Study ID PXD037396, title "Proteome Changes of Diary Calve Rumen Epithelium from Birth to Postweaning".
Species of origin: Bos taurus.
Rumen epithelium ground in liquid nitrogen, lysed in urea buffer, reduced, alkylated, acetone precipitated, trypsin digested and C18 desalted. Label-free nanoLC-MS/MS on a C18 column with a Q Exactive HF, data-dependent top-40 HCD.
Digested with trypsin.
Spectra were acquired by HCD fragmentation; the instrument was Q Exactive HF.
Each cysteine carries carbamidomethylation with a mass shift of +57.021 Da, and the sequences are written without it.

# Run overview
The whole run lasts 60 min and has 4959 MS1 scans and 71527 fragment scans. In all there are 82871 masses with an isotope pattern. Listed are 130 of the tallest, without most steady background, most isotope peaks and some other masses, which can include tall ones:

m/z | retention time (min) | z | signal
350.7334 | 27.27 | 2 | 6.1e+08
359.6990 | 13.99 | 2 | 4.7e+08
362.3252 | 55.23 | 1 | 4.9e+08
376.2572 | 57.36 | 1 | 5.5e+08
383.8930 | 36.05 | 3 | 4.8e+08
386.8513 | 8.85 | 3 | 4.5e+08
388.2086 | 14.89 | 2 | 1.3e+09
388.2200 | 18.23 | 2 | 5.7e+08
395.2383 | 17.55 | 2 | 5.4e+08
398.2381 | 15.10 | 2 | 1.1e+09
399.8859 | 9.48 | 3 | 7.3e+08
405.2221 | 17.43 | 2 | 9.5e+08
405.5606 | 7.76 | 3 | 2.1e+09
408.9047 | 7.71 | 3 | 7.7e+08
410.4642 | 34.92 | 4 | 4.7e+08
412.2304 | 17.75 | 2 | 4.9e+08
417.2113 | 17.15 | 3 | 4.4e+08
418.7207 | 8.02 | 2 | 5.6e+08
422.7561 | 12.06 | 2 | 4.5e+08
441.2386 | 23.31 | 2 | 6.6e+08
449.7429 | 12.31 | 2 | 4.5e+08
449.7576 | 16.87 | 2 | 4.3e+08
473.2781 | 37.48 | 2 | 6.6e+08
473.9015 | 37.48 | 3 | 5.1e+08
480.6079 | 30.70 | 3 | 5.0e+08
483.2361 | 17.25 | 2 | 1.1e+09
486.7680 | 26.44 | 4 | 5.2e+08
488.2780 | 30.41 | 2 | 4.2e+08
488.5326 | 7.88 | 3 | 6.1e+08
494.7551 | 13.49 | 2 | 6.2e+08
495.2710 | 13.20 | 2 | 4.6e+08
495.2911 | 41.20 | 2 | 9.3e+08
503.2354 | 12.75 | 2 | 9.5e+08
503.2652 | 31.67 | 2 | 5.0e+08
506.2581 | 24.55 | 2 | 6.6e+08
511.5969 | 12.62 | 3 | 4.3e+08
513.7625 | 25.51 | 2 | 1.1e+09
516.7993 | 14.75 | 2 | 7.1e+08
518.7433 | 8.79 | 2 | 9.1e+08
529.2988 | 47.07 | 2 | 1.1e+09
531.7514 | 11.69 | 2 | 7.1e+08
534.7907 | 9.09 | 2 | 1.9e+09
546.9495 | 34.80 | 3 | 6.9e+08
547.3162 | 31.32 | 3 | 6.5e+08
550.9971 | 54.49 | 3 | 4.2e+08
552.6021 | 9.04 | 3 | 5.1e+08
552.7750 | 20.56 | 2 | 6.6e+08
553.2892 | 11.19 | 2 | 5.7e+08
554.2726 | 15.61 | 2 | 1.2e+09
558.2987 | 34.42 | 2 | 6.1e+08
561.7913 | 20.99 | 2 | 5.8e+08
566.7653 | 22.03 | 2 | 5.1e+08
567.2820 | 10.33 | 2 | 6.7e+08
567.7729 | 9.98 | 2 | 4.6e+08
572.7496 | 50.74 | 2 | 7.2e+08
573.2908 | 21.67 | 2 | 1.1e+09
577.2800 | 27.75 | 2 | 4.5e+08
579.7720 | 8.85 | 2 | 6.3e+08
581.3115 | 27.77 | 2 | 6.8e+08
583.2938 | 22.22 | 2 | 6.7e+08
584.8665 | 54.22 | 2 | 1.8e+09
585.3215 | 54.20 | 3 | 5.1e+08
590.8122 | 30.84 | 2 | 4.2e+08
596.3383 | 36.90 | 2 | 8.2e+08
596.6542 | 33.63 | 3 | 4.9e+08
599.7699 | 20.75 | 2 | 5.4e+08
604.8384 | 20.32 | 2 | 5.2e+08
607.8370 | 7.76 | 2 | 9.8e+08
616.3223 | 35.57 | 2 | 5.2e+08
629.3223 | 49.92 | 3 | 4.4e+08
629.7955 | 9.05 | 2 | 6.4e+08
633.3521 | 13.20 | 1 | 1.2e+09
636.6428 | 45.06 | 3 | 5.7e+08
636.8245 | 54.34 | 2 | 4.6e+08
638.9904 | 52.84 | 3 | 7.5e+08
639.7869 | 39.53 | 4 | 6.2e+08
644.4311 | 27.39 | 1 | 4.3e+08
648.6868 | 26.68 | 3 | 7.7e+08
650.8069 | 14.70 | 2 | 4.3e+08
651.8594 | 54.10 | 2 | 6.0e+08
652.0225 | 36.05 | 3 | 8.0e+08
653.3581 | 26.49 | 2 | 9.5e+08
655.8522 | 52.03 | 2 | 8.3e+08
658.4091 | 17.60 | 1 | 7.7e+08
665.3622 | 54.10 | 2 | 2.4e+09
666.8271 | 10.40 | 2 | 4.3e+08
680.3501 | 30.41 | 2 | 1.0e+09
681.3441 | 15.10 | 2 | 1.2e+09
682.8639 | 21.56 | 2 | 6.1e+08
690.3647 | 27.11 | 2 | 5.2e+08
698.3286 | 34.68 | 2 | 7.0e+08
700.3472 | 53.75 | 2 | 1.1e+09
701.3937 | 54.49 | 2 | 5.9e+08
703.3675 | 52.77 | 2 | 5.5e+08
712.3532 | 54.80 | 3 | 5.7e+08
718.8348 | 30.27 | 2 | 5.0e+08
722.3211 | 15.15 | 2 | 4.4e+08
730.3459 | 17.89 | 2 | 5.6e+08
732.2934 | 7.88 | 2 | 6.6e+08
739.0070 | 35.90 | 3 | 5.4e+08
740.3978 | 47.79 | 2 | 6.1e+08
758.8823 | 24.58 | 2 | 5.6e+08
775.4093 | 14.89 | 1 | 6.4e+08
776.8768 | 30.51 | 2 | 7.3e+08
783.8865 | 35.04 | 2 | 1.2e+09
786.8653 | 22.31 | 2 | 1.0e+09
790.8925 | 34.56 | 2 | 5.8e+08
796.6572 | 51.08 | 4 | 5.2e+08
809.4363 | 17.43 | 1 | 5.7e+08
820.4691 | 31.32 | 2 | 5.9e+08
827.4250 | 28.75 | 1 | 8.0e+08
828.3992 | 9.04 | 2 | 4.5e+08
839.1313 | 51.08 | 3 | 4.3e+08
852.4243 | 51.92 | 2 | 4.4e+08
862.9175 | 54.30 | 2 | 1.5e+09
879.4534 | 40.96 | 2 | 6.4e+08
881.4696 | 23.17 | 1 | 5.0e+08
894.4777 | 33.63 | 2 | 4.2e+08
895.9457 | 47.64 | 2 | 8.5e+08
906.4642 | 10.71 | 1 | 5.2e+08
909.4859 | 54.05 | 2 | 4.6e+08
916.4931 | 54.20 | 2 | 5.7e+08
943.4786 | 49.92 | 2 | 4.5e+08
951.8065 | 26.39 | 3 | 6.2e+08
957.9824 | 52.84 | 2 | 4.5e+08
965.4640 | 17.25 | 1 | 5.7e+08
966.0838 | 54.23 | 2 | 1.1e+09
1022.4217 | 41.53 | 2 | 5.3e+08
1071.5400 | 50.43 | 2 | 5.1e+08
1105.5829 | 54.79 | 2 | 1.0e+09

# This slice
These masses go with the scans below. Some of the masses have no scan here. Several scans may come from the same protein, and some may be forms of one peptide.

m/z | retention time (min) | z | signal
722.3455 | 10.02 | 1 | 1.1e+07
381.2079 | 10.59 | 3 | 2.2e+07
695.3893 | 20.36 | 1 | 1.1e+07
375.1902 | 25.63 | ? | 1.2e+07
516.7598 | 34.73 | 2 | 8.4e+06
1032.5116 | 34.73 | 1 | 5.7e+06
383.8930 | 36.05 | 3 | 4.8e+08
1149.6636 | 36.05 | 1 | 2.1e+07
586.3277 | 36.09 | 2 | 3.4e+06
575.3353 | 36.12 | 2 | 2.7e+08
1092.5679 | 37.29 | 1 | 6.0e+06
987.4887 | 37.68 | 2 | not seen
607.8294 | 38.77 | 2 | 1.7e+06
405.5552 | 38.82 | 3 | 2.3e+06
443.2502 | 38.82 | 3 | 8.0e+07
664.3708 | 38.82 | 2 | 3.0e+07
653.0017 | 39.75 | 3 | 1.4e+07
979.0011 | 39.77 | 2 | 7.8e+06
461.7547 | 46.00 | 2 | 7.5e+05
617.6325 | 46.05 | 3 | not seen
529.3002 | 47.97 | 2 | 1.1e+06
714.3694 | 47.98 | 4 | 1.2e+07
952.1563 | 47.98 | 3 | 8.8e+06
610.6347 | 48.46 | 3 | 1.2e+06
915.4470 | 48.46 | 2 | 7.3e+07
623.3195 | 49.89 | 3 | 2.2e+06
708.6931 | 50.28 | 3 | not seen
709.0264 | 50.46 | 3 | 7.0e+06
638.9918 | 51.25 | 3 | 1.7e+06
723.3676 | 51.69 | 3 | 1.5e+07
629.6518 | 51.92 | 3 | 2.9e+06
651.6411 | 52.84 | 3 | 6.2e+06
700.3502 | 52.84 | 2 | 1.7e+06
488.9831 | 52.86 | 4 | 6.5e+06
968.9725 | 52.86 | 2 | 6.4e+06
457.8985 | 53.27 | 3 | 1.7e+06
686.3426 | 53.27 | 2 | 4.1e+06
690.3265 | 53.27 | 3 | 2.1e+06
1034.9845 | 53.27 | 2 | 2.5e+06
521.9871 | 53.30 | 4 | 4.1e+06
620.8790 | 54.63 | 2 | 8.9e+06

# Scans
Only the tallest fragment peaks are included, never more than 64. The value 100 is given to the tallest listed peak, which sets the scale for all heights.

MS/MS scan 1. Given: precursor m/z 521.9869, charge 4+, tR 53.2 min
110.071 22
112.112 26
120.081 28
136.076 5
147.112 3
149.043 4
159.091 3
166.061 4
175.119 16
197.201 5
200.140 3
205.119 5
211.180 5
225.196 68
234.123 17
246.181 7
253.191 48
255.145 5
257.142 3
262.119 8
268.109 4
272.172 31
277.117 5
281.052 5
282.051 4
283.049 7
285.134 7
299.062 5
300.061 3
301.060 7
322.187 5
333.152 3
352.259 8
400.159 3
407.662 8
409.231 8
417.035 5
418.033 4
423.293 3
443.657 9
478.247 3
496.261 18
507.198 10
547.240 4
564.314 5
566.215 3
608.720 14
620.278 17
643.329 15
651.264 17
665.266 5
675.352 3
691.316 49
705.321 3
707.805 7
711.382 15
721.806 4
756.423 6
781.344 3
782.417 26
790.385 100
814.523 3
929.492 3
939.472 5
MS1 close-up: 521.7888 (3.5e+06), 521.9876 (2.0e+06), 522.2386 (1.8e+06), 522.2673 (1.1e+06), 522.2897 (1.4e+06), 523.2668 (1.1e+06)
Best match: FHDYLGDSWGILFSHPR plus a calcium ion in place of two protons (+37.947 Da), site not determined, very likely
Fragment matches: 175.119 y(1)+, 272.172 y(2)+, 409.231 y(3)+, 205.119 y(3)++, 496.261 y(4)+, 643.329 y(5)+, 756.423 y(6)+, 705.321 y(12)++, 285.134 b(2)+, 400.159 b(3)+, 443.657 b(7)++, 608.720 b(10)++, 665.266 b(11)++, 721.806 b(12)++, 255.145 y(2)-NH3+, 478.247 y(4)-H2O+, 257.142 a(2)+, 110.071 immonium H, 120.081 immonium F, 136.076 immonium Y, 159.091 immonium W

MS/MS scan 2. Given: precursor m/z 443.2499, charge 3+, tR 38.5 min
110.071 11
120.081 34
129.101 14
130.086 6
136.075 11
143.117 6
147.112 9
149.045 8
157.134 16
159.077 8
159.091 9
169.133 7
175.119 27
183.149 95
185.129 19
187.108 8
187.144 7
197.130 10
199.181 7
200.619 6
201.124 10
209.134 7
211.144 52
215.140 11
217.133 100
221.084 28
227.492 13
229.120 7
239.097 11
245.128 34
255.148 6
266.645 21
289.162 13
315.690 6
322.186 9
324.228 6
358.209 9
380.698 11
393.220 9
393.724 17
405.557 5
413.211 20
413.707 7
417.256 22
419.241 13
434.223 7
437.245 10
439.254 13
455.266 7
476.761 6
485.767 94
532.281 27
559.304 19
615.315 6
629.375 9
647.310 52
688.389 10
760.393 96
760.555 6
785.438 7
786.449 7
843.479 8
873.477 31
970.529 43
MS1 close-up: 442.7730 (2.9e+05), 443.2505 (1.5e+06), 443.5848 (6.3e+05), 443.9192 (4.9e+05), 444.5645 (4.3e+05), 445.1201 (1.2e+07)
Best match: LPFPIIDDKNR, near certain
Fragment matches: 175.119 y(1)+, 289.162 y(2)+, 417.256 y(3)+, 209.134 y(3)++, 532.281 y(4)+, 266.645 y(4)++, 647.310 y(5)+, 760.393 y(6)+, 380.698 y(6)++, 873.477 y(7)+, 437.245 y(7)++, 970.529 y(8)+, 485.767 y(8)++, 559.304 y(9)++, 405.557 y(10)+++, 211.144 b(2)+, 358.209 b(3)+, 455.266 b(4)+, 200.619 y(3)-NH3++, 476.761 y(8)-H2O++, 183.149 a(2)+, 201.124 int(ID-CO), 217.133 int(PF-CO), 229.120 int(ID), 245.128 int(PF), 324.228 int(PII), 439.254 int(PIID), 120.081 immonium F

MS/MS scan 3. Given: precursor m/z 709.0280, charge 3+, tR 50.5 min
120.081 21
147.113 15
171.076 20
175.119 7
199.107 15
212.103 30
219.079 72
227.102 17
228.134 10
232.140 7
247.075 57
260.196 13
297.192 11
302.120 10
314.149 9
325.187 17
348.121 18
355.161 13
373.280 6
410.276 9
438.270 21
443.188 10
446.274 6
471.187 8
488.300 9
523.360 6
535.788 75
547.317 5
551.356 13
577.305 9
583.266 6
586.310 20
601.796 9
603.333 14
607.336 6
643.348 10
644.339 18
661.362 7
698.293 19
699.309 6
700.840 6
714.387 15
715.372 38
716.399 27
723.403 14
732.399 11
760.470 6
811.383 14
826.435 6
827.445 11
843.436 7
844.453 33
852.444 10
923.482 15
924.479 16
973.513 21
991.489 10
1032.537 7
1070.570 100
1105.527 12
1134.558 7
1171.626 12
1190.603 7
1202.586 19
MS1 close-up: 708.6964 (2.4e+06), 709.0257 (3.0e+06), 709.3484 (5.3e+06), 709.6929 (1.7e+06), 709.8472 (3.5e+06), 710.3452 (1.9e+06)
Best match: no confident match

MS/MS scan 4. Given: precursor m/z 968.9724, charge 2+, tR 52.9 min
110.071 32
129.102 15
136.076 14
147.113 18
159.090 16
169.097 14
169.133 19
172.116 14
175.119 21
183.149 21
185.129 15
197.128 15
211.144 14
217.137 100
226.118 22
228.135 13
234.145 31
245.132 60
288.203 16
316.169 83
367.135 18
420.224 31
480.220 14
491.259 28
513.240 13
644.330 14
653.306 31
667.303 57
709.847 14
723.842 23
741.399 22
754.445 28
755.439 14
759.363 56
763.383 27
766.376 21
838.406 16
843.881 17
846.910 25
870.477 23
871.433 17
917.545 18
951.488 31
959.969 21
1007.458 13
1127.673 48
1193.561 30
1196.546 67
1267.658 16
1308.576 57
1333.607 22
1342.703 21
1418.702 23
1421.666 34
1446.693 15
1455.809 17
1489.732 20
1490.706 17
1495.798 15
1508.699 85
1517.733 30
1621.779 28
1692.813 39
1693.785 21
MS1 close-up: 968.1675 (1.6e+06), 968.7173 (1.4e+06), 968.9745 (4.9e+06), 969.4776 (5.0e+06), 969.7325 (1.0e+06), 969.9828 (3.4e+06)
Best match: MIALSIDSVEDHLAWSK and a sodium ion in place of a proton (+21.982 Da), position not fixed by the fragments, very likely
Fragment matches: 147.113 y(1)+, 234.145 y(2)+, 420.224 y(3)+, 491.259 y(4)+, 741.399 y(6)+, 1308.576 y(11)+, 1421.666 y(12)+, 1508.699 y(13)+, 1621.779 y(14)+, 1692.813 y(15)+, 846.910 y(15)++, 245.132 b(2)+, 316.169 b(3)+, 766.376 b(7)+, 1196.546 b(11)+, 1333.607 b(12)+, 667.303 b(12)++, 1446.693 b(13)+, 723.842 b(13)++, 1517.733 b(14)+, 759.363 b(14)++, 129.102 y(1)-H2O+, 217.137 a(2)+, 1418.702 a(13)+, 1489.732 a(14)+, 959.969 prec-H2O++, 185.129 int(IA), 110.071 immonium H, 159.090 immonium W

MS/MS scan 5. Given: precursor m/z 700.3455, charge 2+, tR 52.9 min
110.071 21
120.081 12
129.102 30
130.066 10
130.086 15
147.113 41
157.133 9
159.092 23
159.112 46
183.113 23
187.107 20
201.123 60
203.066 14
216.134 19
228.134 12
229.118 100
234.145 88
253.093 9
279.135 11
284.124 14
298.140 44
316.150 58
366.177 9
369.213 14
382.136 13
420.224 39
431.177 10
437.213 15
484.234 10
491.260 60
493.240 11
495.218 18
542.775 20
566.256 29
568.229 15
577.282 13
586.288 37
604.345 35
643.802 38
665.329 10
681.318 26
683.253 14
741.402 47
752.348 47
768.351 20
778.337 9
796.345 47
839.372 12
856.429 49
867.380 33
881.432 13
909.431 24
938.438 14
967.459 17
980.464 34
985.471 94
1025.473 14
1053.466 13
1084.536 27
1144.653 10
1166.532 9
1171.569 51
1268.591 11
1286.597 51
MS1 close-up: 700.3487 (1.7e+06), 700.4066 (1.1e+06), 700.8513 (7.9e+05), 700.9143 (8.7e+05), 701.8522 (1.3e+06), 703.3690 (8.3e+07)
Against scan 4, the neutral mass is about 537.25 Da lighter. The two peak together, so the shorter may have broken off the longer in the ion source. The peaks in common include scan 4's y(1)+, y(2)+, y(3)+, y(4)+ and y(6)+. Shifted by that mass: that scan's b(7)+ to 229.118 (b(2)+ here), b(12)+ to 796.345 (b(7)+ here), b(13)+ to 909.431 (b(8)+ here), b(14)+ to 980.464 (b(9)+ here), y(14)+ to 1084.536 (y(9)+ here).
Best match: IDSVEDHLAWSK, near certain
Fragment matches: 147.113 y(1)+, 234.145 y(2)+, 420.224 y(3)+, 491.260 y(4)+, 604.345 y(5)+, 741.402 y(6)+, 856.429 y(7)+, 985.471 y(8)+, 493.240 y(8)++, 1084.536 y(9)+, 542.775 y(9)++, 1171.569 y(10)+, 586.288 y(10)++, 1286.597 y(11)+, 643.802 y(11)++, 229.118 b(2)+, 316.150 b(3)+, 796.345 b(7)+, 909.431 b(8)+, 980.464 b(9)+, 129.102 y(1)-H2O+, 130.086 y(1)-NH3+, 216.134 y(2)-H2O+, 967.459 y(8)-H2O+, 484.234 y(8)-H2O++, 577.282 y(10)-H2O++, 1268.591 y(11)-H2O+, 298.140 b(3)-H2O+, 778.337 b(7)-H2O+, 201.123 a(2)+, 768.351 a(7)+, 881.432 a(8)+, 159.112 int(SV-CO), 187.107 int(SV), 203.066 int(DS), 253.093 int(DH), 366.177 int(DHL), 382.136 int(EDH), 431.177 int(DSVE), 437.213 int(DHLA), 495.218 int(EDHL), 110.071 immonium H, 159.092 immonium W

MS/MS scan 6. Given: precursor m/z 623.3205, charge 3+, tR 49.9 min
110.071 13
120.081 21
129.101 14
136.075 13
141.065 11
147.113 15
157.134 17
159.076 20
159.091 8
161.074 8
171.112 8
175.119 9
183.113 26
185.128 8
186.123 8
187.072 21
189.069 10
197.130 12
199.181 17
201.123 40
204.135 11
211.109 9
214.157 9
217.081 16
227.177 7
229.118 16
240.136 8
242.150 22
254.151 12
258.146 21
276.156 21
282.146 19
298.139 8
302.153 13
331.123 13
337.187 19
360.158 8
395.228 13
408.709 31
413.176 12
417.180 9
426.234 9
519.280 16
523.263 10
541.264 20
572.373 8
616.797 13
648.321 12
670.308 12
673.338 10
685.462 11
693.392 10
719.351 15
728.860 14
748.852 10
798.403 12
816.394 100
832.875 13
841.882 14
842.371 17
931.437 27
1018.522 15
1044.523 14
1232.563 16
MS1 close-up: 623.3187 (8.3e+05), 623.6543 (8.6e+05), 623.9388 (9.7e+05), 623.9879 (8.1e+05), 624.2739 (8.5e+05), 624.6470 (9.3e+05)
Best match: D[-18.0106]LAIQLGMLDPAEKDEK, likely
Fragment matches: 147.113 y(1)+, 276.156 y(2)+, 519.280 y(4)+, 648.321 y(5)+, 719.351 y(6)+, 408.709 y(7)++, 931.437 y(8)+, 1044.523 y(9)+, 616.797 y(11)++, 673.338 y(12)++, 211.109 b(2)+, 282.146 b(3)+, 395.228 b(4)+, 693.392 b(7)+, 129.101 y(1)-H2O+, 258.146 y(2)-H2O+, 798.403 y(7)-H2O+, 728.860 y(13)-NH3++, 183.113 a(2)+, 254.151 a(3)+, 157.134 int(LA-CO), 161.074 int(GM-CO), 171.112 int(LG), 185.128 int(LA), 189.069 int(GM), 201.123 int(LD-CO), 214.157 int(IQ-CO), 229.118 int(LD), 242.150 int(IQ), 298.139 int(PAE), 302.153 int(LGM), 360.158 int(MLD), 417.180 int(GMLD), 426.234 int(PAEK), 541.264 int(PAEKD), 670.308 int(PAEKDE)

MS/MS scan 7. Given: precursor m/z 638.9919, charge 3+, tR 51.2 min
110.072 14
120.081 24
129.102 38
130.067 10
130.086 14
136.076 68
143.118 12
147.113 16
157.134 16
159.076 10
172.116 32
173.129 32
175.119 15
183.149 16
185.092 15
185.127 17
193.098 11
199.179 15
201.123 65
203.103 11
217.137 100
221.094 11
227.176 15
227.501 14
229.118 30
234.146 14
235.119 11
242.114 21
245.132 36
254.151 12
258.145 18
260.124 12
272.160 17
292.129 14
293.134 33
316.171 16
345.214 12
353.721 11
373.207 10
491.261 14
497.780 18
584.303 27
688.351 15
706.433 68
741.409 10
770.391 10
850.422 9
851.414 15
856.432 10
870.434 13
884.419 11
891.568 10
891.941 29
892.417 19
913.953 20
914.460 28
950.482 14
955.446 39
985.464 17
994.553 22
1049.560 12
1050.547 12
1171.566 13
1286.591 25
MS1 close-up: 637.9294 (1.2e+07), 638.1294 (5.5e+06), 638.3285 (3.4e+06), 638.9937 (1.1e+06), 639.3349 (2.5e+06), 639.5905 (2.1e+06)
Against scan 4, this peptide measures about 21.98 Da lighter. Recurring here: scan 4's b(2)+, b(3)+, y(1)+, y(2)+, y(4)+ and y(6)+. Shifted by that mass: scan 4's y(11)+ to 1286.591.
Best match: MIALSIDSVEDHLAWSK, near certain
Fragment matches: 147.113 y(1)+, 234.146 y(2)+, 491.261 y(4)+, 741.409 y(6)+, 856.432 y(7)+, 985.464 y(8)+, 1171.566 y(10)+, 1286.591 y(11)+, 245.132 b(2)+, 316.171 b(3)+, 129.102 y(1)-H2O+, 130.086 y(1)-NH3+, 217.137 a(2)+, 254.151 int(ALS-H2O), 272.160 int(ALS), 110.072 immonium H

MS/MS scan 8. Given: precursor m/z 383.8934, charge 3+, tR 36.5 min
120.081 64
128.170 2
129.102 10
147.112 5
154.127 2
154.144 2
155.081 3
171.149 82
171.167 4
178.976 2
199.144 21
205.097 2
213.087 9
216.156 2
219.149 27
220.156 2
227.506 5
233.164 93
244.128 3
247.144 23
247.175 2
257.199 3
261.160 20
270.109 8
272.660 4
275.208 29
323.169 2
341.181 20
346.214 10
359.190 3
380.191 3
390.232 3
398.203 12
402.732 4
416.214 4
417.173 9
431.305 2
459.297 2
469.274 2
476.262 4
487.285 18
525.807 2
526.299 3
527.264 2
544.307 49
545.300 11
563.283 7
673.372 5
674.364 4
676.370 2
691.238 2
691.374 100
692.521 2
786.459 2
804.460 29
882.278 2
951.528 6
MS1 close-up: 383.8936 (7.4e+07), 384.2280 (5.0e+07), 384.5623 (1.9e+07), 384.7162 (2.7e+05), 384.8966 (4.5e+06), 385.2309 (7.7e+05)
Best match: VVFIFGPDKK, near certain
Fragment matches: 147.112 y(1)+, 275.208 y(2)+, 390.232 y(3)+, 487.285 y(4)+, 544.307 y(5)+, 272.660 y(5)++, 691.374 y(6)+, 804.460 y(7)+, 402.732 y(7)++, 951.528 y(8)+, 476.262 y(8)++, 525.807 y(9)++, 199.144 b(2)+, 346.214 b(3)+, 459.297 b(4)+, 129.102 y(1)-H2O+, 257.199 y(2)-H2O+, 469.274 y(4)-H2O+, 526.299 y(5)-H2O+, 673.372 y(6)-H2O+, 786.459 y(7)-H2O+, 171.149 a(2)+, 155.081 int(GP), 205.097 int(FG), 213.087 int(PD), 219.149 int(VF-CO), 233.164 int(FI-CO), 244.128 int(DK), 247.144 int(VF), 261.160 int(FI), 270.109 int(GPD), 341.181 int(PDK), 398.203 int(GPDK), 417.173 int(FGPD), 120.081 immonium F

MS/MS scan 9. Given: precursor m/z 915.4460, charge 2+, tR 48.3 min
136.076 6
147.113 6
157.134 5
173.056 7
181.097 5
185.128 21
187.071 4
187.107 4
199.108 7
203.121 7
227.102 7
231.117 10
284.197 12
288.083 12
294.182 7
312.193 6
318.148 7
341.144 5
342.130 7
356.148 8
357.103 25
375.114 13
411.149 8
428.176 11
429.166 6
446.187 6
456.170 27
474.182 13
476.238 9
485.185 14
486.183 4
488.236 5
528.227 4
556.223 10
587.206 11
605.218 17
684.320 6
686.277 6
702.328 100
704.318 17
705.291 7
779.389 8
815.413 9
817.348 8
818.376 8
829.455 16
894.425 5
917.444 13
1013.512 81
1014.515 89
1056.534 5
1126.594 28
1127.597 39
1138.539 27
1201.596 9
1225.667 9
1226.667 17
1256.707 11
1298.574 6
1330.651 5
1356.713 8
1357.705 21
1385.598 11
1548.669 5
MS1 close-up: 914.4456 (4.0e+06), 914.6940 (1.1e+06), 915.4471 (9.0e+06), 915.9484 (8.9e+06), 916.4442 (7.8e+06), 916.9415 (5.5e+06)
Best match: N[+0.9840]GDSVMVLPTIPEEEAK, near certain
Fragment matches: 147.113 y(1)+, 476.238 y(4)+, 702.328 y(6)+, 815.413 y(7)+, 1013.512 y(9)+, 1126.594 y(10)+, 1225.667 y(11)+, 1356.713 y(12)+, 173.056 b(2)+, 288.083 b(3)+, 375.114 b(4)+, 474.182 b(5)+, 605.218 b(6)+, 684.320 y(6)-H2O+, 357.103 b(4)-H2O+, 456.170 b(5)-H2O+, 587.206 b(6)-H2O+, 686.277 b(7)-H2O+, 446.187 a(5)+, 181.097 int(PT-H2O), 187.107 int(SV), 199.108 int(PT), 203.121 int(VM-CO), 227.102 int(PE), 231.117 int(VM), 294.182 int(LPT-H2O), 312.193 int(LPT), 318.148 int(SVM), 356.148 int(PEE), 485.185 int(PEEE), 556.223 int(PEEEA), 1014.515 y(9)+ isotope

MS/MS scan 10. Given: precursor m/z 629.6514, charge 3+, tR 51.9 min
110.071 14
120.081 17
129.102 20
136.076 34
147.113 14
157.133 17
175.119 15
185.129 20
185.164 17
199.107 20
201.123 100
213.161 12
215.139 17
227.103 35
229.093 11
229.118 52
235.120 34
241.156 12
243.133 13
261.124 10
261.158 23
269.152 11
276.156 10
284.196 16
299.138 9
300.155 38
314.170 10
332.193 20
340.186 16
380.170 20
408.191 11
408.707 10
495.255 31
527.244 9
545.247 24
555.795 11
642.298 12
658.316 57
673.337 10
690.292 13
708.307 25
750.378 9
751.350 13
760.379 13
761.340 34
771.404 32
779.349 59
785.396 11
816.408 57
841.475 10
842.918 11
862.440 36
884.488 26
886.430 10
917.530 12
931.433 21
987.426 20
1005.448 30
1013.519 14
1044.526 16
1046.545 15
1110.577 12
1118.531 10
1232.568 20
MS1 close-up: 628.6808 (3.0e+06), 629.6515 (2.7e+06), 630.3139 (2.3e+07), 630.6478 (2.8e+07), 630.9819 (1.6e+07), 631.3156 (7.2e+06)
Best match: DLAIQ[+0.9840]LGMLDPAEKDEK, likely; or DLAIQLGMLDPAEKDEK via the M+1 peak, long shot
Fragment matches for the leading candidate: 147.113 y(1)+, 276.156 y(2)+, 816.408 y(7)+, 408.707 y(7)++, 931.433 y(8)+, 1044.526 y(9)+, 1232.568 y(11)+, 673.337 y(12)++, 229.118 b(2)+, 300.155 b(3)+, 129.102 y(1)-H2O+, 785.396 y(14)-H2O++, 201.123 a(2)+, 314.170 int(AIQ[+0.9840])

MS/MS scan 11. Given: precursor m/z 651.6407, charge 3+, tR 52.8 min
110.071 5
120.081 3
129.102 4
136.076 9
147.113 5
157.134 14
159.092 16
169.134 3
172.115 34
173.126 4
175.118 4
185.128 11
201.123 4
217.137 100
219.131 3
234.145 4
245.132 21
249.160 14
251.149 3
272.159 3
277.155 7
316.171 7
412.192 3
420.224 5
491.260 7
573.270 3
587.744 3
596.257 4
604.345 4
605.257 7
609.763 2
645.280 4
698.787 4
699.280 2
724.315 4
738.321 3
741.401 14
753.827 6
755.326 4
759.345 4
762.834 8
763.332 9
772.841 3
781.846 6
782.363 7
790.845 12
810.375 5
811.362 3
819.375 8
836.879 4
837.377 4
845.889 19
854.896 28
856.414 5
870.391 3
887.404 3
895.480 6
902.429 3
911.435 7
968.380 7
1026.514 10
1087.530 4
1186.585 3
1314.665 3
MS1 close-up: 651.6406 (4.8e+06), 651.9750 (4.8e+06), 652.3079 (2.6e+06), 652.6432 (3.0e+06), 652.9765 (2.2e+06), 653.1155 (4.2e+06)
Compared with scan 7, this peptide measures about 37.95 Da heavier. Recurring here: scan 7's b(2)+, b(3)+, y(1)+, y(2)+, y(4)+ and y(6)+.
Best match: MIALSIDSVEDHLAWSK with a calcium ion in place of two protons (+37.947 Da) (unlocalised), very likely
Fragment matches: 147.113 y(1)+, 234.145 y(2)+, 420.224 y(3)+, 491.260 y(4)+, 604.345 y(5)+, 741.401 y(6)+, 605.257 y(10)++, 762.834 y(13)++, 819.375 y(14)++, 854.896 y(15)++, 911.435 y(16)++, 245.132 b(2)+, 316.171 b(3)+, 129.102 y(1)-H2O+, 596.257 y(10)-H2O++, 753.827 y(13)-H2O++, 810.375 y(14)-H2O++, 845.889 y(15)-H2O++, 902.429 y(16)-H2O++, 217.137 a(2)+, 157.134 int(IA-CO), 173.126 int(LS-CO), 185.128 int(IA), 201.123 int(LS), 251.149 int(HL), 272.159 int(ALS), 110.071 immonium H, 159.092 immonium W, 763.332 y(13)++ isotope

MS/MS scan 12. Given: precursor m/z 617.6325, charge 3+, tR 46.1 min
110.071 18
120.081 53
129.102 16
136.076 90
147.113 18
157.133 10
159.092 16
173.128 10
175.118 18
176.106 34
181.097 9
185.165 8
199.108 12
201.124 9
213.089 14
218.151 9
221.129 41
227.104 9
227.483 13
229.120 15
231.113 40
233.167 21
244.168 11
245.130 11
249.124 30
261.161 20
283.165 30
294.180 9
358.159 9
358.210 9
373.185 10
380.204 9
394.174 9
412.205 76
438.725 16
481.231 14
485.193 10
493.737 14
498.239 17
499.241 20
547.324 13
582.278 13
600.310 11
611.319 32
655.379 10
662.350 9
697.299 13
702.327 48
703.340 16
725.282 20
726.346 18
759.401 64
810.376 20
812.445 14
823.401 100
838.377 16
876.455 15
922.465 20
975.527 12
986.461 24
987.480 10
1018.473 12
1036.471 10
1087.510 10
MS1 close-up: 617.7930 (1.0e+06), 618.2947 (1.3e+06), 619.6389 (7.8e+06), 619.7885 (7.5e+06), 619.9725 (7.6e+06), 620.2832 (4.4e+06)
Best match: NGDSVMVLPTIPEEEAK and a sodium ion in place of a proton (+21.982 Da), position not fixed by the fragments, toss-up
Fragment matches: 147.113 y(1)+, 218.151 y(2)+, 702.327 y(6)+, 725.282 b(7)+, 838.377 b(8)+, 1036.471 b(10)+, 129.102 y(1)-H2O+, 201.124 y(2)-NH3+, 1018.473 b(10)-H2O+, 697.299 a(7)+, 810.376 a(8)+

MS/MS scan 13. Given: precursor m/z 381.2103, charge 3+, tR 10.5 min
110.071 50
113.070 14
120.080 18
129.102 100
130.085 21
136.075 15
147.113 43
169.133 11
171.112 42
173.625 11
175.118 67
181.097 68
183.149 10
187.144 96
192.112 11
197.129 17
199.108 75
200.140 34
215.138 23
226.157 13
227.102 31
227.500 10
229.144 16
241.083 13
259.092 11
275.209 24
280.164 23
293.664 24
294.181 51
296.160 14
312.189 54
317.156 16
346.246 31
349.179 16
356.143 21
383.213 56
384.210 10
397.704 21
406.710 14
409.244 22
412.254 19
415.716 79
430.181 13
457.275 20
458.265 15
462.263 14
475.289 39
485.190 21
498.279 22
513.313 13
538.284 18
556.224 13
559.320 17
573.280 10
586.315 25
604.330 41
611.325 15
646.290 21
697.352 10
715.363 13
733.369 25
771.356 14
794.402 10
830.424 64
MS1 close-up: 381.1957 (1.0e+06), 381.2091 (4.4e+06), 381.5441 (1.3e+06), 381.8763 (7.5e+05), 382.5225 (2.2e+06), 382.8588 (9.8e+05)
Best match: PTIPEEEAKK, near certain
Fragment matches: 147.113 y(1)+, 275.209 y(2)+, 346.246 y(3)+, 173.625 y(3)++, 475.289 y(4)+, 604.330 y(5)+, 733.369 y(6)+, 830.424 y(7)+, 415.716 y(7)++, 199.108 b(2)+, 312.189 b(3)+, 409.244 b(4)+, 538.284 b(5)+, 129.102 y(1)-H2O+, 130.085 y(1)-NH3+, 457.275 y(4)-H2O+, 458.265 y(4)-NH3+, 229.144 y(4)-H2O++, 586.315 y(5)-H2O+, 293.664 y(5)-H2O++, 715.363 y(6)-H2O+, 406.710 y(7)-H2O++, 181.097 b(2)-H2O+, 294.181 b(3)-H2O+, 171.112 a(2)+, 187.144 int(TI-CO), 197.129 int(TI-H2O), 200.140 int(AK), 215.138 int(TI), 227.102 int(PE), 241.083 int(EE-H2O), 259.092 int(EE), 356.143 int(PEE), 485.190 int(PEEE), 556.224 int(PEEEA)

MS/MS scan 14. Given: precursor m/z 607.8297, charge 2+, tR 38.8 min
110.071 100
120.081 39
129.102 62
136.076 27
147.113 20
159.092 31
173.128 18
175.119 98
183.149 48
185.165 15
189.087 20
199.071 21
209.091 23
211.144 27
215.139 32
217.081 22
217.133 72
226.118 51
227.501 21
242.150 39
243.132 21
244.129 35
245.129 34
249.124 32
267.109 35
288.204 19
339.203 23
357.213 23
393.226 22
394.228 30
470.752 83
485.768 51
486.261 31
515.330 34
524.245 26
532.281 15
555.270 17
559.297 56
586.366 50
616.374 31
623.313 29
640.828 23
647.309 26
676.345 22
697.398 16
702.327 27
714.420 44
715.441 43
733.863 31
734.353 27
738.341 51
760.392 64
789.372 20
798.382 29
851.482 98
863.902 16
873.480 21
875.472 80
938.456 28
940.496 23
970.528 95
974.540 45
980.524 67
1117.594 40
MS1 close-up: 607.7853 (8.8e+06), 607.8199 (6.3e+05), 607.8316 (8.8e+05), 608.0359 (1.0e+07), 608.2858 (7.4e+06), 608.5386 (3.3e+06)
Compared with scan 2, the neutral mass is about 113.08 Da lighter. Recurring here: that scan's y(1)+, y(4)+, y(5)+, y(6)+, y(7)+, y(8)+, y(8)++ and y(9)++. Moved by the same mass: scan 2's b(3)+ to 245.129 (b(2)+ here).
Best match: PFPIIDDKNR, near certain
Fragment matches: 175.119 y(1)+, 532.281 y(4)+, 647.309 y(5)+, 760.392 y(6)+, 873.480 y(7)+, 970.528 y(8)+, 485.768 y(8)++, 1117.594 y(9)+, 559.297 y(9)++, 245.129 b(2)+, 217.133 a(2)+, 120.081 immonium F

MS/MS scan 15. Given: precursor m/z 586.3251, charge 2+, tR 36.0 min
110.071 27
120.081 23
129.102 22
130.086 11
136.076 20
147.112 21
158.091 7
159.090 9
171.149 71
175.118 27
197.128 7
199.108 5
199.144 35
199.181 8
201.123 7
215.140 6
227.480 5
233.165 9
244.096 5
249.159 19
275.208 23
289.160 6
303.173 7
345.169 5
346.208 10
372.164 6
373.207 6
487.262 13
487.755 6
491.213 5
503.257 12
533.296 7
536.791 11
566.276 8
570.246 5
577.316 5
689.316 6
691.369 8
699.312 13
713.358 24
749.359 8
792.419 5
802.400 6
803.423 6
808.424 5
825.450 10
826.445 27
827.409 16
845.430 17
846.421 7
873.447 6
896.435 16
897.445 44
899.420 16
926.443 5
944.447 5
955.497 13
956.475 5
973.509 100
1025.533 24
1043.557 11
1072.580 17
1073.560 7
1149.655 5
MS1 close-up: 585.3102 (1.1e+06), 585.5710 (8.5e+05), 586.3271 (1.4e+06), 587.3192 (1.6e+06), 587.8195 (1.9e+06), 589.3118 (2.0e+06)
Relative to scan 8, the neutral mass is about 21.98 Da heavier. Recurring here: that scan's b(2)+, b(3)+, y(1)+ and y(2)+. Moved by the same mass, divided by the ion's charge: scan 8's y(6)+ to 713.358, y(7)+ to 826.445, y(8)+ to 973.509, y(8)++ to 487.262, y(9)++ to 536.791.
Best match: VVFIFGPDKK, carrying a sodium ion in place of a proton (+21.982 Da) at an undetermined site, very likely
Fragment matches: 147.112 y(1)+, 275.208 y(2)+, 713.358 y(6)+, 826.445 y(7)+, 973.509 y(8)+, 487.262 y(8)++, 1072.580 y(9)+, 536.791 y(9)++, 199.144 b(2)+, 346.208 b(3)+, 897.445 b(8)+, 1025.533 b(9)+, 129.102 y(1)-H2O+, 130.086 y(1)-NH3+, 808.424 y(7)-H2O+, 955.497 y(8)-H2O+, 956.475 y(8)-NH3+, 171.149 a(2)+, 577.316 prec-H2O++, 120.081 immonium F

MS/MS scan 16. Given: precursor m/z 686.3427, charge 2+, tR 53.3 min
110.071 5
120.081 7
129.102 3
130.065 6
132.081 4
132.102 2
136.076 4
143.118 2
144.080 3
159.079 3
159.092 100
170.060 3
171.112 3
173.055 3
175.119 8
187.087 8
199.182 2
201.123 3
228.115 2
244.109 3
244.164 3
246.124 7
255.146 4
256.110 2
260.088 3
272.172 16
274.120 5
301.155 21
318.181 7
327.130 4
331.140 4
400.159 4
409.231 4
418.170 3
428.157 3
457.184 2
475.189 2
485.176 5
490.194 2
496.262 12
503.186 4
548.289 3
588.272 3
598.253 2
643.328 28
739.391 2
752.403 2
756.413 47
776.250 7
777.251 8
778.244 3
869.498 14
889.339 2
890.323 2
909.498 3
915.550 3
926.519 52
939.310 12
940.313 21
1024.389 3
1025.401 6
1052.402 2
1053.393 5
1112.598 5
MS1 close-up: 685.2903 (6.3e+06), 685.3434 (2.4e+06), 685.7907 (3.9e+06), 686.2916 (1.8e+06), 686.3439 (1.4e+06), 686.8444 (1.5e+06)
Relative to scan 1, this peptide measures about 713.25 Da lighter. Shared peaks include scan 1's y(1)+, y(2)+, y(3)+, y(4)+, y(5)+ and y(6)+.
Best match: GDSWGILFSHPR, near certain
Fragment matches: 175.119 y(1)+, 272.172 y(2)+, 409.231 y(3)+, 496.262 y(4)+, 643.328 y(5)+, 756.413 y(6)+, 869.498 y(7)+, 926.519 y(8)+, 1112.598 y(9)+, 173.055 b(2)+, 260.088 b(3)+, 503.186 b(5)+, 255.146 y(2)-NH3+, 739.391 y(6)-NH3+, 909.498 y(8)-NH3+, 548.289 y(9)-NH3++, 428.157 b(4)-H2O+, 485.176 b(5)-H2O+, 475.189 a(5)+, 143.118 int(GI-CO), 171.112 int(GI), 244.109 int(WG), 246.124 int(SW-CO), 256.110 int(SW-H2O), 274.120 int(SW), 331.140 int(SWG), 110.071 immonium H, 120.081 immonium F, 159.092 immonium W

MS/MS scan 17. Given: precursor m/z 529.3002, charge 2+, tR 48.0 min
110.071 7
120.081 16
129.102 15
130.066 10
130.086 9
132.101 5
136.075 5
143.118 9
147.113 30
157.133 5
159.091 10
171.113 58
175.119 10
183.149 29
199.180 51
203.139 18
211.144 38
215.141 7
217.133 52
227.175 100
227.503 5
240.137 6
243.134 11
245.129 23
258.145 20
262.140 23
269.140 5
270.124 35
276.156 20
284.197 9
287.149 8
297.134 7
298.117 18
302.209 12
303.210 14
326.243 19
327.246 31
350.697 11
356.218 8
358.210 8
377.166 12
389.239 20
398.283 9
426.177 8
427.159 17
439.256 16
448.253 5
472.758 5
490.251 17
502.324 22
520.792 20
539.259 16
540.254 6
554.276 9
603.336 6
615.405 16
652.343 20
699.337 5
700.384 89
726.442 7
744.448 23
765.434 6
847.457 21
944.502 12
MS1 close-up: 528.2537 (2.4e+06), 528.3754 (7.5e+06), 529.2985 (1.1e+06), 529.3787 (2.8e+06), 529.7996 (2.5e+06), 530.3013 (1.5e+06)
Relative to scan 2, the neutral mass is about 270.14 Da lighter. Shared peaks include that scan's b(2)+ and b(3)+. Moved by the same mass: scan 2's y(3)+ to 147.113 (y(1)+ here), y(4)+ to 262.140 (y(2)+ here), y(5)+ to 377.166 (y(3)+ here), y(6)+ to 490.251 (y(4)+ here), y(7)+ to 603.336 (y(5)+ here).
Best match: LPFPIIDDK, near certain
Fragment matches: 147.113 y(1)+, 262.140 y(2)+, 377.166 y(3)+, 490.251 y(4)+, 603.336 y(5)+, 700.384 y(6)+, 350.697 y(6)++, 847.457 y(7)+, 944.502 y(8)+, 472.758 y(8)++, 211.144 b(2)+, 358.210 b(3)+, 129.102 y(1)-H2O+, 130.086 y(1)-NH3+, 183.149 a(2)+, 439.256 int(PIID), 120.081 immonium F

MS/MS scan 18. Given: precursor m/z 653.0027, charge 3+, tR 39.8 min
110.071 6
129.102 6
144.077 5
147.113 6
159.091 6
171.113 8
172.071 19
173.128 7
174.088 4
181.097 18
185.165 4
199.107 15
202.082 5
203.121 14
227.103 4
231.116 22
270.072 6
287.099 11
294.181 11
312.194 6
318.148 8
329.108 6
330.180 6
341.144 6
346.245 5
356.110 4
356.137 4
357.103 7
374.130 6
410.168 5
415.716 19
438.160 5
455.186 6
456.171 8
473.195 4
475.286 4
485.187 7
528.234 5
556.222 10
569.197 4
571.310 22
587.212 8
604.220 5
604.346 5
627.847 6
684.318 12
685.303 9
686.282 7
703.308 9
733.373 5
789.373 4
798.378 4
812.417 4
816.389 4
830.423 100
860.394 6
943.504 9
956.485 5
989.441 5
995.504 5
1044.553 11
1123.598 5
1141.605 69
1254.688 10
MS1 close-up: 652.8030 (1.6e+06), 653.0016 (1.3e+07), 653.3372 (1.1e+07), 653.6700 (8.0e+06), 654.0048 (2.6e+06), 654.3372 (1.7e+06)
Compared with scan 13, the neutral mass is about 815.38 Da heavier. Recurring here: scan 13's y(1)+, y(3)+, y(4)+, y(6)+, y(7)+ and y(7)++.
Best match: NGDSVMVLPTIPEEEAKK, near certain
Fragment matches: 147.113 y(1)+, 346.245 y(3)+, 475.286 y(4)+, 733.373 y(6)+, 830.423 y(7)+, 415.716 y(7)++, 943.504 y(8)+, 1044.553 y(9)+, 1141.605 y(10)+, 571.310 y(10)++, 1254.688 y(11)+, 627.847 y(11)++, 172.071 b(2)+, 287.099 b(3)+, 374.130 b(4)+, 473.195 b(5)+, 703.308 b(7)+, 816.389 b(8)+, 129.102 y(1)-H2O+, 812.417 y(7)-H2O+, 1123.598 y(10)-H2O+, 270.072 b(3)-NH3+, 357.103 b(4)-NH3+, 455.186 b(5)-H2O+, 456.171 b(5)-NH3+, 587.212 b(6)-NH3+, 685.303 b(7)-H2O+, 686.282 b(7)-NH3+, 798.378 b(8)-H2O+, 144.077 a(2)+, 171.113 int(PT-CO), 181.097 int(PT-H2O), 199.107 int(PT), 203.121 int(VM-CO), 227.103 int(PE), 231.116 int(VM), 294.181 int(LPT-H2O), 312.194 int(LPT), 318.148 int(SVM), 485.187 int(PEEE), 556.222 int(PEEEA), 684.318 int(PEEEAK)

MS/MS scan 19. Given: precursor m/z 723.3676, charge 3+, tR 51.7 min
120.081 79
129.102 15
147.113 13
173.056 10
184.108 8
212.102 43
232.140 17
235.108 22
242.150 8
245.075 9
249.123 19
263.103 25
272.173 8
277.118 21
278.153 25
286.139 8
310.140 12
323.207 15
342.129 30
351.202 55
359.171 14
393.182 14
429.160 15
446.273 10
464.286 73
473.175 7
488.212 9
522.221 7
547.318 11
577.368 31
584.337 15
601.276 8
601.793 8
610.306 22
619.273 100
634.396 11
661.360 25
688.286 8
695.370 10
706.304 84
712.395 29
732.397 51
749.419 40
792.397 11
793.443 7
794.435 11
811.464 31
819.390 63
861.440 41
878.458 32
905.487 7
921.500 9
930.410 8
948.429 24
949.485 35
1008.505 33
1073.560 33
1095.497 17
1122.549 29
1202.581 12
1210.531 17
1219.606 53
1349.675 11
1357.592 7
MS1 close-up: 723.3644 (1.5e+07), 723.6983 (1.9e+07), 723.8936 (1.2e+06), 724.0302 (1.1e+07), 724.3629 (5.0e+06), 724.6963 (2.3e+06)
Best match: [+26.0157]-PGGLLLGDEAPNFEANTTIGR, likely
Fragment matches: 232.140 y(2)+, 446.273 y(4)+, 547.318 y(5)+, 661.360 y(6)+, 732.397 y(7)+, 861.440 y(8)+, 1008.505 y(9)+, 1122.549 y(10)+, 1219.606 y(11)+, 610.306 y(11)++, 351.202 b(4)+, 464.286 b(5)+, 577.368 b(6)+, 634.396 b(7)+, 749.419 b(8)+, 878.458 b(9)+, 949.485 b(10)+, 1202.581 y(11)-NH3+, 601.793 y(11)-NH3++, 323.207 a(4)+, 921.500 a(10)+, 173.056 int(GD), 184.108 int(PN-CO), 212.102 int(PN), 245.075 int(DE), 249.123 int(FE-CO), 277.118 int(FE), 286.139 int(LGD), 359.171 int(PNF), 488.212 int(PNFE), 120.081 immonium F

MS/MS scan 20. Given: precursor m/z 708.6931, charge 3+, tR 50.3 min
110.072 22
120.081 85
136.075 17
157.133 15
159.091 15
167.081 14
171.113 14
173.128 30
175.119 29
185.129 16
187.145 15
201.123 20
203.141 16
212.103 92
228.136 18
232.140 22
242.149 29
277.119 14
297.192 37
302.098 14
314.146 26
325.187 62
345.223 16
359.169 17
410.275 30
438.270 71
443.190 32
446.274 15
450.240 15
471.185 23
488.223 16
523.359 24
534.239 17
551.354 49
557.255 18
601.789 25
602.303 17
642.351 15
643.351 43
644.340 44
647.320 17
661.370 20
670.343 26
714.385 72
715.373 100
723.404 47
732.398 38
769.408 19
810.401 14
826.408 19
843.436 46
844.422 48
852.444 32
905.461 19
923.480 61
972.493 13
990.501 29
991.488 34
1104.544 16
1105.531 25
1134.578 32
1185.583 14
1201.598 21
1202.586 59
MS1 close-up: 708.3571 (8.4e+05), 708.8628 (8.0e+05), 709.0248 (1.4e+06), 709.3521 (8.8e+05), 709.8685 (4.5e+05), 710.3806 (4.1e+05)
Best match: PGGLLLGDEAPNFEANT[-18.0106]TIGR, likely; or PGGLLLGDEAPNFE[-18.0106]ANTTIGR, long shot; or PGGLLLGDEAPNFEANTT[-18.0106]IGR, long shot
Fragment matches for the leading candidate: 175.119 y(1)+, 232.140 y(2)+, 345.223 y(3)+, 446.274 y(4)+, 643.351 y(6)+, 714.385 y(7)+, 843.436 y(8)+, 990.501 y(9)+, 1104.544 y(10)+, 1201.598 y(11)+, 212.103 b(3)+, 325.187 b(4)+, 438.270 b(5)+, 551.354 b(6)+, 723.404 b(8)+, 852.444 b(9)+, 923.480 b(10)+, 1134.578 b(12)+, 826.408 y(8)-NH3+, 972.493 y(9)-H2O+, 905.461 b(10)-H2O+, 297.192 a(4)+, 410.275 a(5)+, 523.359 a(6)+, 171.113 int(GL), 228.136 int(GGL), 277.119 int(FE), 302.098 int(GDE), 359.169 int(PNF), 120.081 immonium F

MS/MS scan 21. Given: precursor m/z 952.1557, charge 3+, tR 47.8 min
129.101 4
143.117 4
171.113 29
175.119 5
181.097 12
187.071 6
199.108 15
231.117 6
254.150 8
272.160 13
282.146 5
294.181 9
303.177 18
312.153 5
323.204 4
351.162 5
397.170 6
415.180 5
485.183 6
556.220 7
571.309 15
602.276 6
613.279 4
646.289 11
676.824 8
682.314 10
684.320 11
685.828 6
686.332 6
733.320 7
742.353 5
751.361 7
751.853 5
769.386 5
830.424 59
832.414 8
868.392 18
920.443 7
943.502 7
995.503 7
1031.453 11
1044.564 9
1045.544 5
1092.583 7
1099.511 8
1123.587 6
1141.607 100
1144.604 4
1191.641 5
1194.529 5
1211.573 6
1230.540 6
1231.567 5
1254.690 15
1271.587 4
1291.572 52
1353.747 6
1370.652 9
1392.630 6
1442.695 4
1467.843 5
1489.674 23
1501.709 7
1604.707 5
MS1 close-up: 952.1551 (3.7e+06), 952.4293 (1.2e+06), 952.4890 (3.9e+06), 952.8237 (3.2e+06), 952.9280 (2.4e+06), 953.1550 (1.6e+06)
Relative to scan 18, this peptide measures about 897.46 Da heavier. Shared peaks include scan 18's y(7)+, y(8)+, y(9)+, y(10)+, y(10)++ and y(11)+. Moved by the same mass: that scan's b(4)+ to 1271.587 (b(12)+ here), b(5)+ to 1370.652 (b(13)+ here).
Best match: VATPVDWKN[+0.9840]GDSVMVLPTIPEEEAKK, very likely
Fragment matches: 830.424 y(7)+, 943.502 y(8)+, 1044.564 y(9)+, 1141.607 y(10)+, 571.309 y(10)++, 1254.690 y(11)+, 1353.747 y(12)+, 171.113 b(2)+, 272.160 b(3)+, 769.386 b(7)+, 1271.587 b(12)+, 1370.652 b(13)+, 685.828 b(13)++, 1501.709 b(14)+, 751.361 b(14)++, 129.101 y(1)-H2O+, 1123.587 y(10)-H2O+, 254.150 b(3)-H2O+, 676.824 b(13)-H2O++, 742.353 b(14)-H2O++, 143.117 a(2)+, 181.097 int(TP-H2O), 199.108 int(TP), 231.117 int(VM), 312.153 int(PVD), 485.183 int(PEEE), 556.220 int(PEEEA), 684.320 int(PEEEAK), 686.332 b(13)++ isotope

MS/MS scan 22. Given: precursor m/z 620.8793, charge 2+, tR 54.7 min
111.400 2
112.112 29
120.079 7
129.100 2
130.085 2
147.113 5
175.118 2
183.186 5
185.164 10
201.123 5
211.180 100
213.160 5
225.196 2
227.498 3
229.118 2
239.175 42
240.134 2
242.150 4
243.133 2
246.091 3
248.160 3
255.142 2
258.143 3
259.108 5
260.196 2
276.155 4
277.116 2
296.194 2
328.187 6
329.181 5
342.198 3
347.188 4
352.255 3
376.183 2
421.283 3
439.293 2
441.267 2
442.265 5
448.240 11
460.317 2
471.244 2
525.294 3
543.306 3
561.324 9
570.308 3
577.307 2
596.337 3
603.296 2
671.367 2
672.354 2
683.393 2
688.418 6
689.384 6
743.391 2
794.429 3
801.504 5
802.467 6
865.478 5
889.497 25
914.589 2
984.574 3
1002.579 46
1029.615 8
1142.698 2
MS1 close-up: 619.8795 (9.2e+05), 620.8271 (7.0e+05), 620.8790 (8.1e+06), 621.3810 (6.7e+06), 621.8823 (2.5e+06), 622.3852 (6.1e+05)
Best match: [+26.0157]-VIISLQLTAEK, likely
Fragment matches: 147.113 y(1)+, 276.155 y(2)+, 448.240 y(4)+, 561.324 y(5)+, 689.384 y(6)+, 802.467 y(7)+, 889.497 y(8)+, 1002.579 y(9)+, 239.175 b(2)+, 352.255 b(3)+, 439.293 b(4)+, 130.085 y(1)-NH3+, 258.143 y(2)-H2O+, 329.181 y(3)-H2O+, 671.367 y(6)-H2O+, 672.354 y(6)-NH3+, 984.574 y(9)-H2O+, 421.283 b(4)-H2O+, 211.180 a(2)+, 201.123 int(IS), 242.150 int(LQ), 442.265 int(ISLQ)

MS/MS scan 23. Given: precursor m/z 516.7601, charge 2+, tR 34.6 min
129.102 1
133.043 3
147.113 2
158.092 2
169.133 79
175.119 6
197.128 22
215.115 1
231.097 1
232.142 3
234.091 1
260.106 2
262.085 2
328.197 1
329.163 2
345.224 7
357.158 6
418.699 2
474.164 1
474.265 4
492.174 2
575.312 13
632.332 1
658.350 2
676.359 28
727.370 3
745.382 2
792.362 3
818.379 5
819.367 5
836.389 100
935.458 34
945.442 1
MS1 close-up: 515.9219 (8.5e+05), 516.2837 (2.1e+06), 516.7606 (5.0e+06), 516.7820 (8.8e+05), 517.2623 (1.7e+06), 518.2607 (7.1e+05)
Best match: PVCTTELGR, near certain
Fragment matches: 175.119 y(1)+, 232.142 y(2)+, 345.224 y(3)+, 474.265 y(4)+, 575.312 y(5)+, 676.359 y(6)+, 836.389 y(7)+, 418.699 y(7)++, 935.458 y(8)+, 197.128 b(2)+, 357.158 b(3)+, 158.092 y(1)-NH3+, 215.115 y(2)-NH3+, 328.197 y(3)-NH3+, 658.350 y(6)-H2O+, 818.379 y(7)-H2O+, 819.367 y(7)-NH3+, 169.133 a(2)+, 329.163 a(3)+, 231.097 int(TE), 234.091 int(CT-CO), 260.106 int(VC), 262.085 int(CT), 492.174 int(CTTE), 133.043 immonium C(cam)

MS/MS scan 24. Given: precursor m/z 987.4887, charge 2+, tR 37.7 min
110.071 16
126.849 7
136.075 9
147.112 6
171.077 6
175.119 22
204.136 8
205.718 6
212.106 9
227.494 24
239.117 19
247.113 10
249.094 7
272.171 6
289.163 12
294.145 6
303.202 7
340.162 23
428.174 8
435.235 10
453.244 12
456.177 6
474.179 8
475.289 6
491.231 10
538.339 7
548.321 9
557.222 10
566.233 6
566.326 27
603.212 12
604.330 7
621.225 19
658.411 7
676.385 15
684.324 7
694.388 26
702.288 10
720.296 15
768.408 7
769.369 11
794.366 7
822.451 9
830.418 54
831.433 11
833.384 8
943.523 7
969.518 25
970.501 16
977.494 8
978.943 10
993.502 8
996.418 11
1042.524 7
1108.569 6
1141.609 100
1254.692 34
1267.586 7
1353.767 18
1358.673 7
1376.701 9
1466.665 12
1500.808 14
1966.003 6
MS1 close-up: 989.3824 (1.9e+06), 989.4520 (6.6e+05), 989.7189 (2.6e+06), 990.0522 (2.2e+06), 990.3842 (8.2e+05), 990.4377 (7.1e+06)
Relative to scan 18, this peptide measures about 16.98 Da heavier. The peaks in common include scan 18's y(1)+, y(4)+, y(7)+, y(8)+, y(10)+ and y(11)+. Moved by the same mass: that scan's b(7)+ to 720.296, b(8)+ to 833.384.
Best match: N[+0.9840]GDSVM[+15.9949]VLPTIPEEEAKK, very likely
Fragment matches: 147.112 y(1)+, 475.289 y(4)+, 604.330 y(5)+, 830.418 y(7)+, 943.523 y(8)+, 1141.609 y(10)+, 1254.692 y(11)+, 1353.767 y(12)+, 1500.808 y(13)+, 474.179 b(5)+, 621.225 b(6)+, 720.296 b(7)+, 833.384 b(8)+, 456.177 b(5)-H2O+, 557.222 b(6)-CH4SO+, 603.212 b(6)-H2O+, 702.288 b(7)-H2O+, 684.324 int(PEEEAK)

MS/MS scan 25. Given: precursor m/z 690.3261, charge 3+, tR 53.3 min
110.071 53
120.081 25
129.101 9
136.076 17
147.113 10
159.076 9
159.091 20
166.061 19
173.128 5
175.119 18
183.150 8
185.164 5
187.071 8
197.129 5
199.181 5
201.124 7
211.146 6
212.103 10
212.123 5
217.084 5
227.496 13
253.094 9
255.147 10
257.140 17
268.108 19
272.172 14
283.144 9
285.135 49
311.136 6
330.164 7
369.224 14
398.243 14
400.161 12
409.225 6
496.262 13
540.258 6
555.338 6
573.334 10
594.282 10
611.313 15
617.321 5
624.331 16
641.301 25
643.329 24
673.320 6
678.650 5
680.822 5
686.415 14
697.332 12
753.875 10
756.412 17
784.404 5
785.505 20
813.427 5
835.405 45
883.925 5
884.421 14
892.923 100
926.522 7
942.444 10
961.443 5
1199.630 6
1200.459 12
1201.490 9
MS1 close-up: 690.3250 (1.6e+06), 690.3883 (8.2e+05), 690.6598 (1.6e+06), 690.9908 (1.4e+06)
Against scan 1, this peptide measures about 15.96 Da lighter. Recurring here: that scan's b(2)+, b(3)+, y(1)+, y(2)+, y(3)+, y(4)+, y(5)+ and y(6)+. Shifted by that mass, divided by the ion's charge: that scan's y(12)++ to 697.332.
Best match: FHDYLGDSWGILFSHPR with a sodium ion in place of a proton (+21.982 Da) (unlocalised), very likely
Fragment matches: 175.119 y(1)+, 272.172 y(2)+, 409.225 y(3)+, 496.262 y(4)+, 643.329 y(5)+, 756.412 y(6)+, 926.522 y(8)+, 1199.630 y(10)+, 697.332 y(12)++, 753.875 y(13)++, 835.405 y(14)++, 892.923 y(15)++, 961.443 y(16)++, 641.301 y(16)+++, 285.135 b(2)+, 400.161 b(3)+, 1200.459 b(10)+, 255.147 y(2)-NH3+, 883.925 y(15)-H2O++, 257.140 a(2)+, 253.094 int(HD), 110.071 immonium H, 120.081 immonium F, 136.076 immonium Y, 159.091 immonium W

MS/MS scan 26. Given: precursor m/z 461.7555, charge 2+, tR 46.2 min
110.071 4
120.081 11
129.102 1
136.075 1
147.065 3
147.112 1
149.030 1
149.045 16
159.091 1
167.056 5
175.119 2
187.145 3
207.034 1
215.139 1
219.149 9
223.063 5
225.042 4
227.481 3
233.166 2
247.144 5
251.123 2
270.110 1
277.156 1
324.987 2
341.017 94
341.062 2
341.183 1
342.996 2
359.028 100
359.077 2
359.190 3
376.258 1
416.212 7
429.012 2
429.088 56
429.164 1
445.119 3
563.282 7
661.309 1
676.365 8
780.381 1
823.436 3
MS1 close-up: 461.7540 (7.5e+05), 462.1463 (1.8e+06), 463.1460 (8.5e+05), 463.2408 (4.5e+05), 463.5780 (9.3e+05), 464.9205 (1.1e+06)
Best match: VFIFGPDK, very likely
Fragment matches: 147.112 y(1)+, 359.190 y(3)+, 416.212 y(4)+, 563.282 y(5)+, 676.365 y(6)+, 823.436 y(7)+, 247.144 b(2)+, 129.102 y(1)-H2O+, 341.183 y(3)-H2O+, 219.149 a(2)+, 120.081 immonium F

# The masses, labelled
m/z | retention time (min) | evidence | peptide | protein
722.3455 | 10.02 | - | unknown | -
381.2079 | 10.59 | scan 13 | PTIPEEEAKK | PRDX6
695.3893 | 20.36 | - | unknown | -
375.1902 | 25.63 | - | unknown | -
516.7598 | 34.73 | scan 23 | PVCTTELGR | PRDX6
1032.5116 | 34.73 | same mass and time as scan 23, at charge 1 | PVCTTELGR | PRDX6
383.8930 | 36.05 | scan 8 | VVFIFGPDKK | PRDX6
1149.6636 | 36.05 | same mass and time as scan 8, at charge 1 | VVFIFGPDKK | PRDX6
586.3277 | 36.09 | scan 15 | VVFIFGPDKK + a sodium ion in place of a proton (+21.982 Da) (site open) | PRDX6
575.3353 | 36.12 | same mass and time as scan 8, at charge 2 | VVFIFGPDKK | PRDX6
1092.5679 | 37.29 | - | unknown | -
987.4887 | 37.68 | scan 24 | N[+0.9840]GDSVM[+15.9949]VLPTIPEEEAKK | PRDX6
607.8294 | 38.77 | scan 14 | PFPIIDDKNR | PRDX6
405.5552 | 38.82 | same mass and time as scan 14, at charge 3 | PFPIIDDKNR | PRDX6
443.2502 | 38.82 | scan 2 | LPFPIIDDKNR | PRDX6
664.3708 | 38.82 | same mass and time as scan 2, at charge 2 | LPFPIIDDKNR | PRDX6
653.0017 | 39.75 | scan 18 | NGDSVMVLPTIPEEEAKK | PRDX6
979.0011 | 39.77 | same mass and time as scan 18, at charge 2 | NGDSVMVLPTIPEEEAKK | PRDX6
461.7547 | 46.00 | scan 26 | VFIFGPDK | PRDX6
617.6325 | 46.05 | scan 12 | NGDSVMVLPTIPEEEAK with a sodium ion in place of a proton (+21.982 Da); the site is not settled (only a guess) | PRDX6, if the peptide is right
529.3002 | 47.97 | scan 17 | LPFPIIDDK | PRDX6
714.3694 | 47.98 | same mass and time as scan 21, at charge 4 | VATPVDWKN[+0.9840]GDSVMVLPTIPEEEAKK | PRDX6
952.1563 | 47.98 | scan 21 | VATPVDWKN[+0.9840]GDSVMVLPTIPEEEAKK | PRDX6
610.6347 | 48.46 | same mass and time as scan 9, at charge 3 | N[+0.9840]GDSVMVLPTIPEEEAK | PRDX6
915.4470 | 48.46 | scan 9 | N[+0.9840]GDSVMVLPTIPEEEAK | PRDX6
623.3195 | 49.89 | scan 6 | D[-18.0106]LAIQLGMLDPAEKDEK (uncertain) | PRDX6, if the peptide is right
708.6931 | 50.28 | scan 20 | PGGLLLGDEAPNFEANT[-18.0106]TIGR (site uncertain) | PRDX6
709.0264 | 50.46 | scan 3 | unknown | -
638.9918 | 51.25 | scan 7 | MIALSIDSVEDHLAWSK | PRDX6
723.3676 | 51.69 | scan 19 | [+26.0157]-PGGLLLGDEAPNFEANTTIGR (uncertain) | PRDX6, if the peptide is right
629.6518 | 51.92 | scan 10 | DLAIQ[+0.9840]LGMLDPAEKDEK (uncertain) | PRDX6
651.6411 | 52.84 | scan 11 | MIALSIDSVEDHLAWSK with a calcium ion in place of two protons (+37.947 Da); the site is not settled | PRDX6
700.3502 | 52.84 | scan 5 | IDSVEDHLAWSK | PRDX6
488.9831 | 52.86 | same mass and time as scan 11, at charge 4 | MIALSIDSVEDHLAWSK with a calcium ion in place of two protons (+37.947 Da); the site is not settled | PRDX6
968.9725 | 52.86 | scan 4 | MIALSIDSVEDHLAWSK, carrying a sodium ion in place of a proton (+21.982 Da) at an undetermined site | PRDX6
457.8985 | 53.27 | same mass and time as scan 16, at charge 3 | GDSWGILFSHPR | PRDX6
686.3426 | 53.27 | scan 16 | GDSWGILFSHPR | PRDX6
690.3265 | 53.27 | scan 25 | FHDYLGDSWGILFSHPR + a sodium ion in place of a proton (+21.982 Da) (site open) | PRDX6
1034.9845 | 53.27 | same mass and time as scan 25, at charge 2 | FHDYLGDSWGILFSHPR and a sodium ion in place of a proton (+21.982 Da), position not fixed by the fragments | PRDX6
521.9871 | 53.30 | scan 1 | FHDYLGDSWGILFSHPR, carrying a calcium ion in place of two protons (+37.947 Da) at an undetermined site | PRDX6
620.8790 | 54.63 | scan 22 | [+26.0157]-VIISLQLTAEK (uncertain) | PRDX6, if the peptide is right

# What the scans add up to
- Scans 1, 2, 4, 5, 7, 8, 9, 10, 11, 13, 14, 15, 16, 17, 18, 20, 21, 23, 24, 25 and 26: 16 peptides of Peroxiredoxin-6 (PRDX6, O77834). These scans cover residues 2-22, 25-41, 45-53, 68-84, 98-125, 133-142 and 175-200 of its 224 residues. Scans 6, 12, 19 and 22 may belong here too.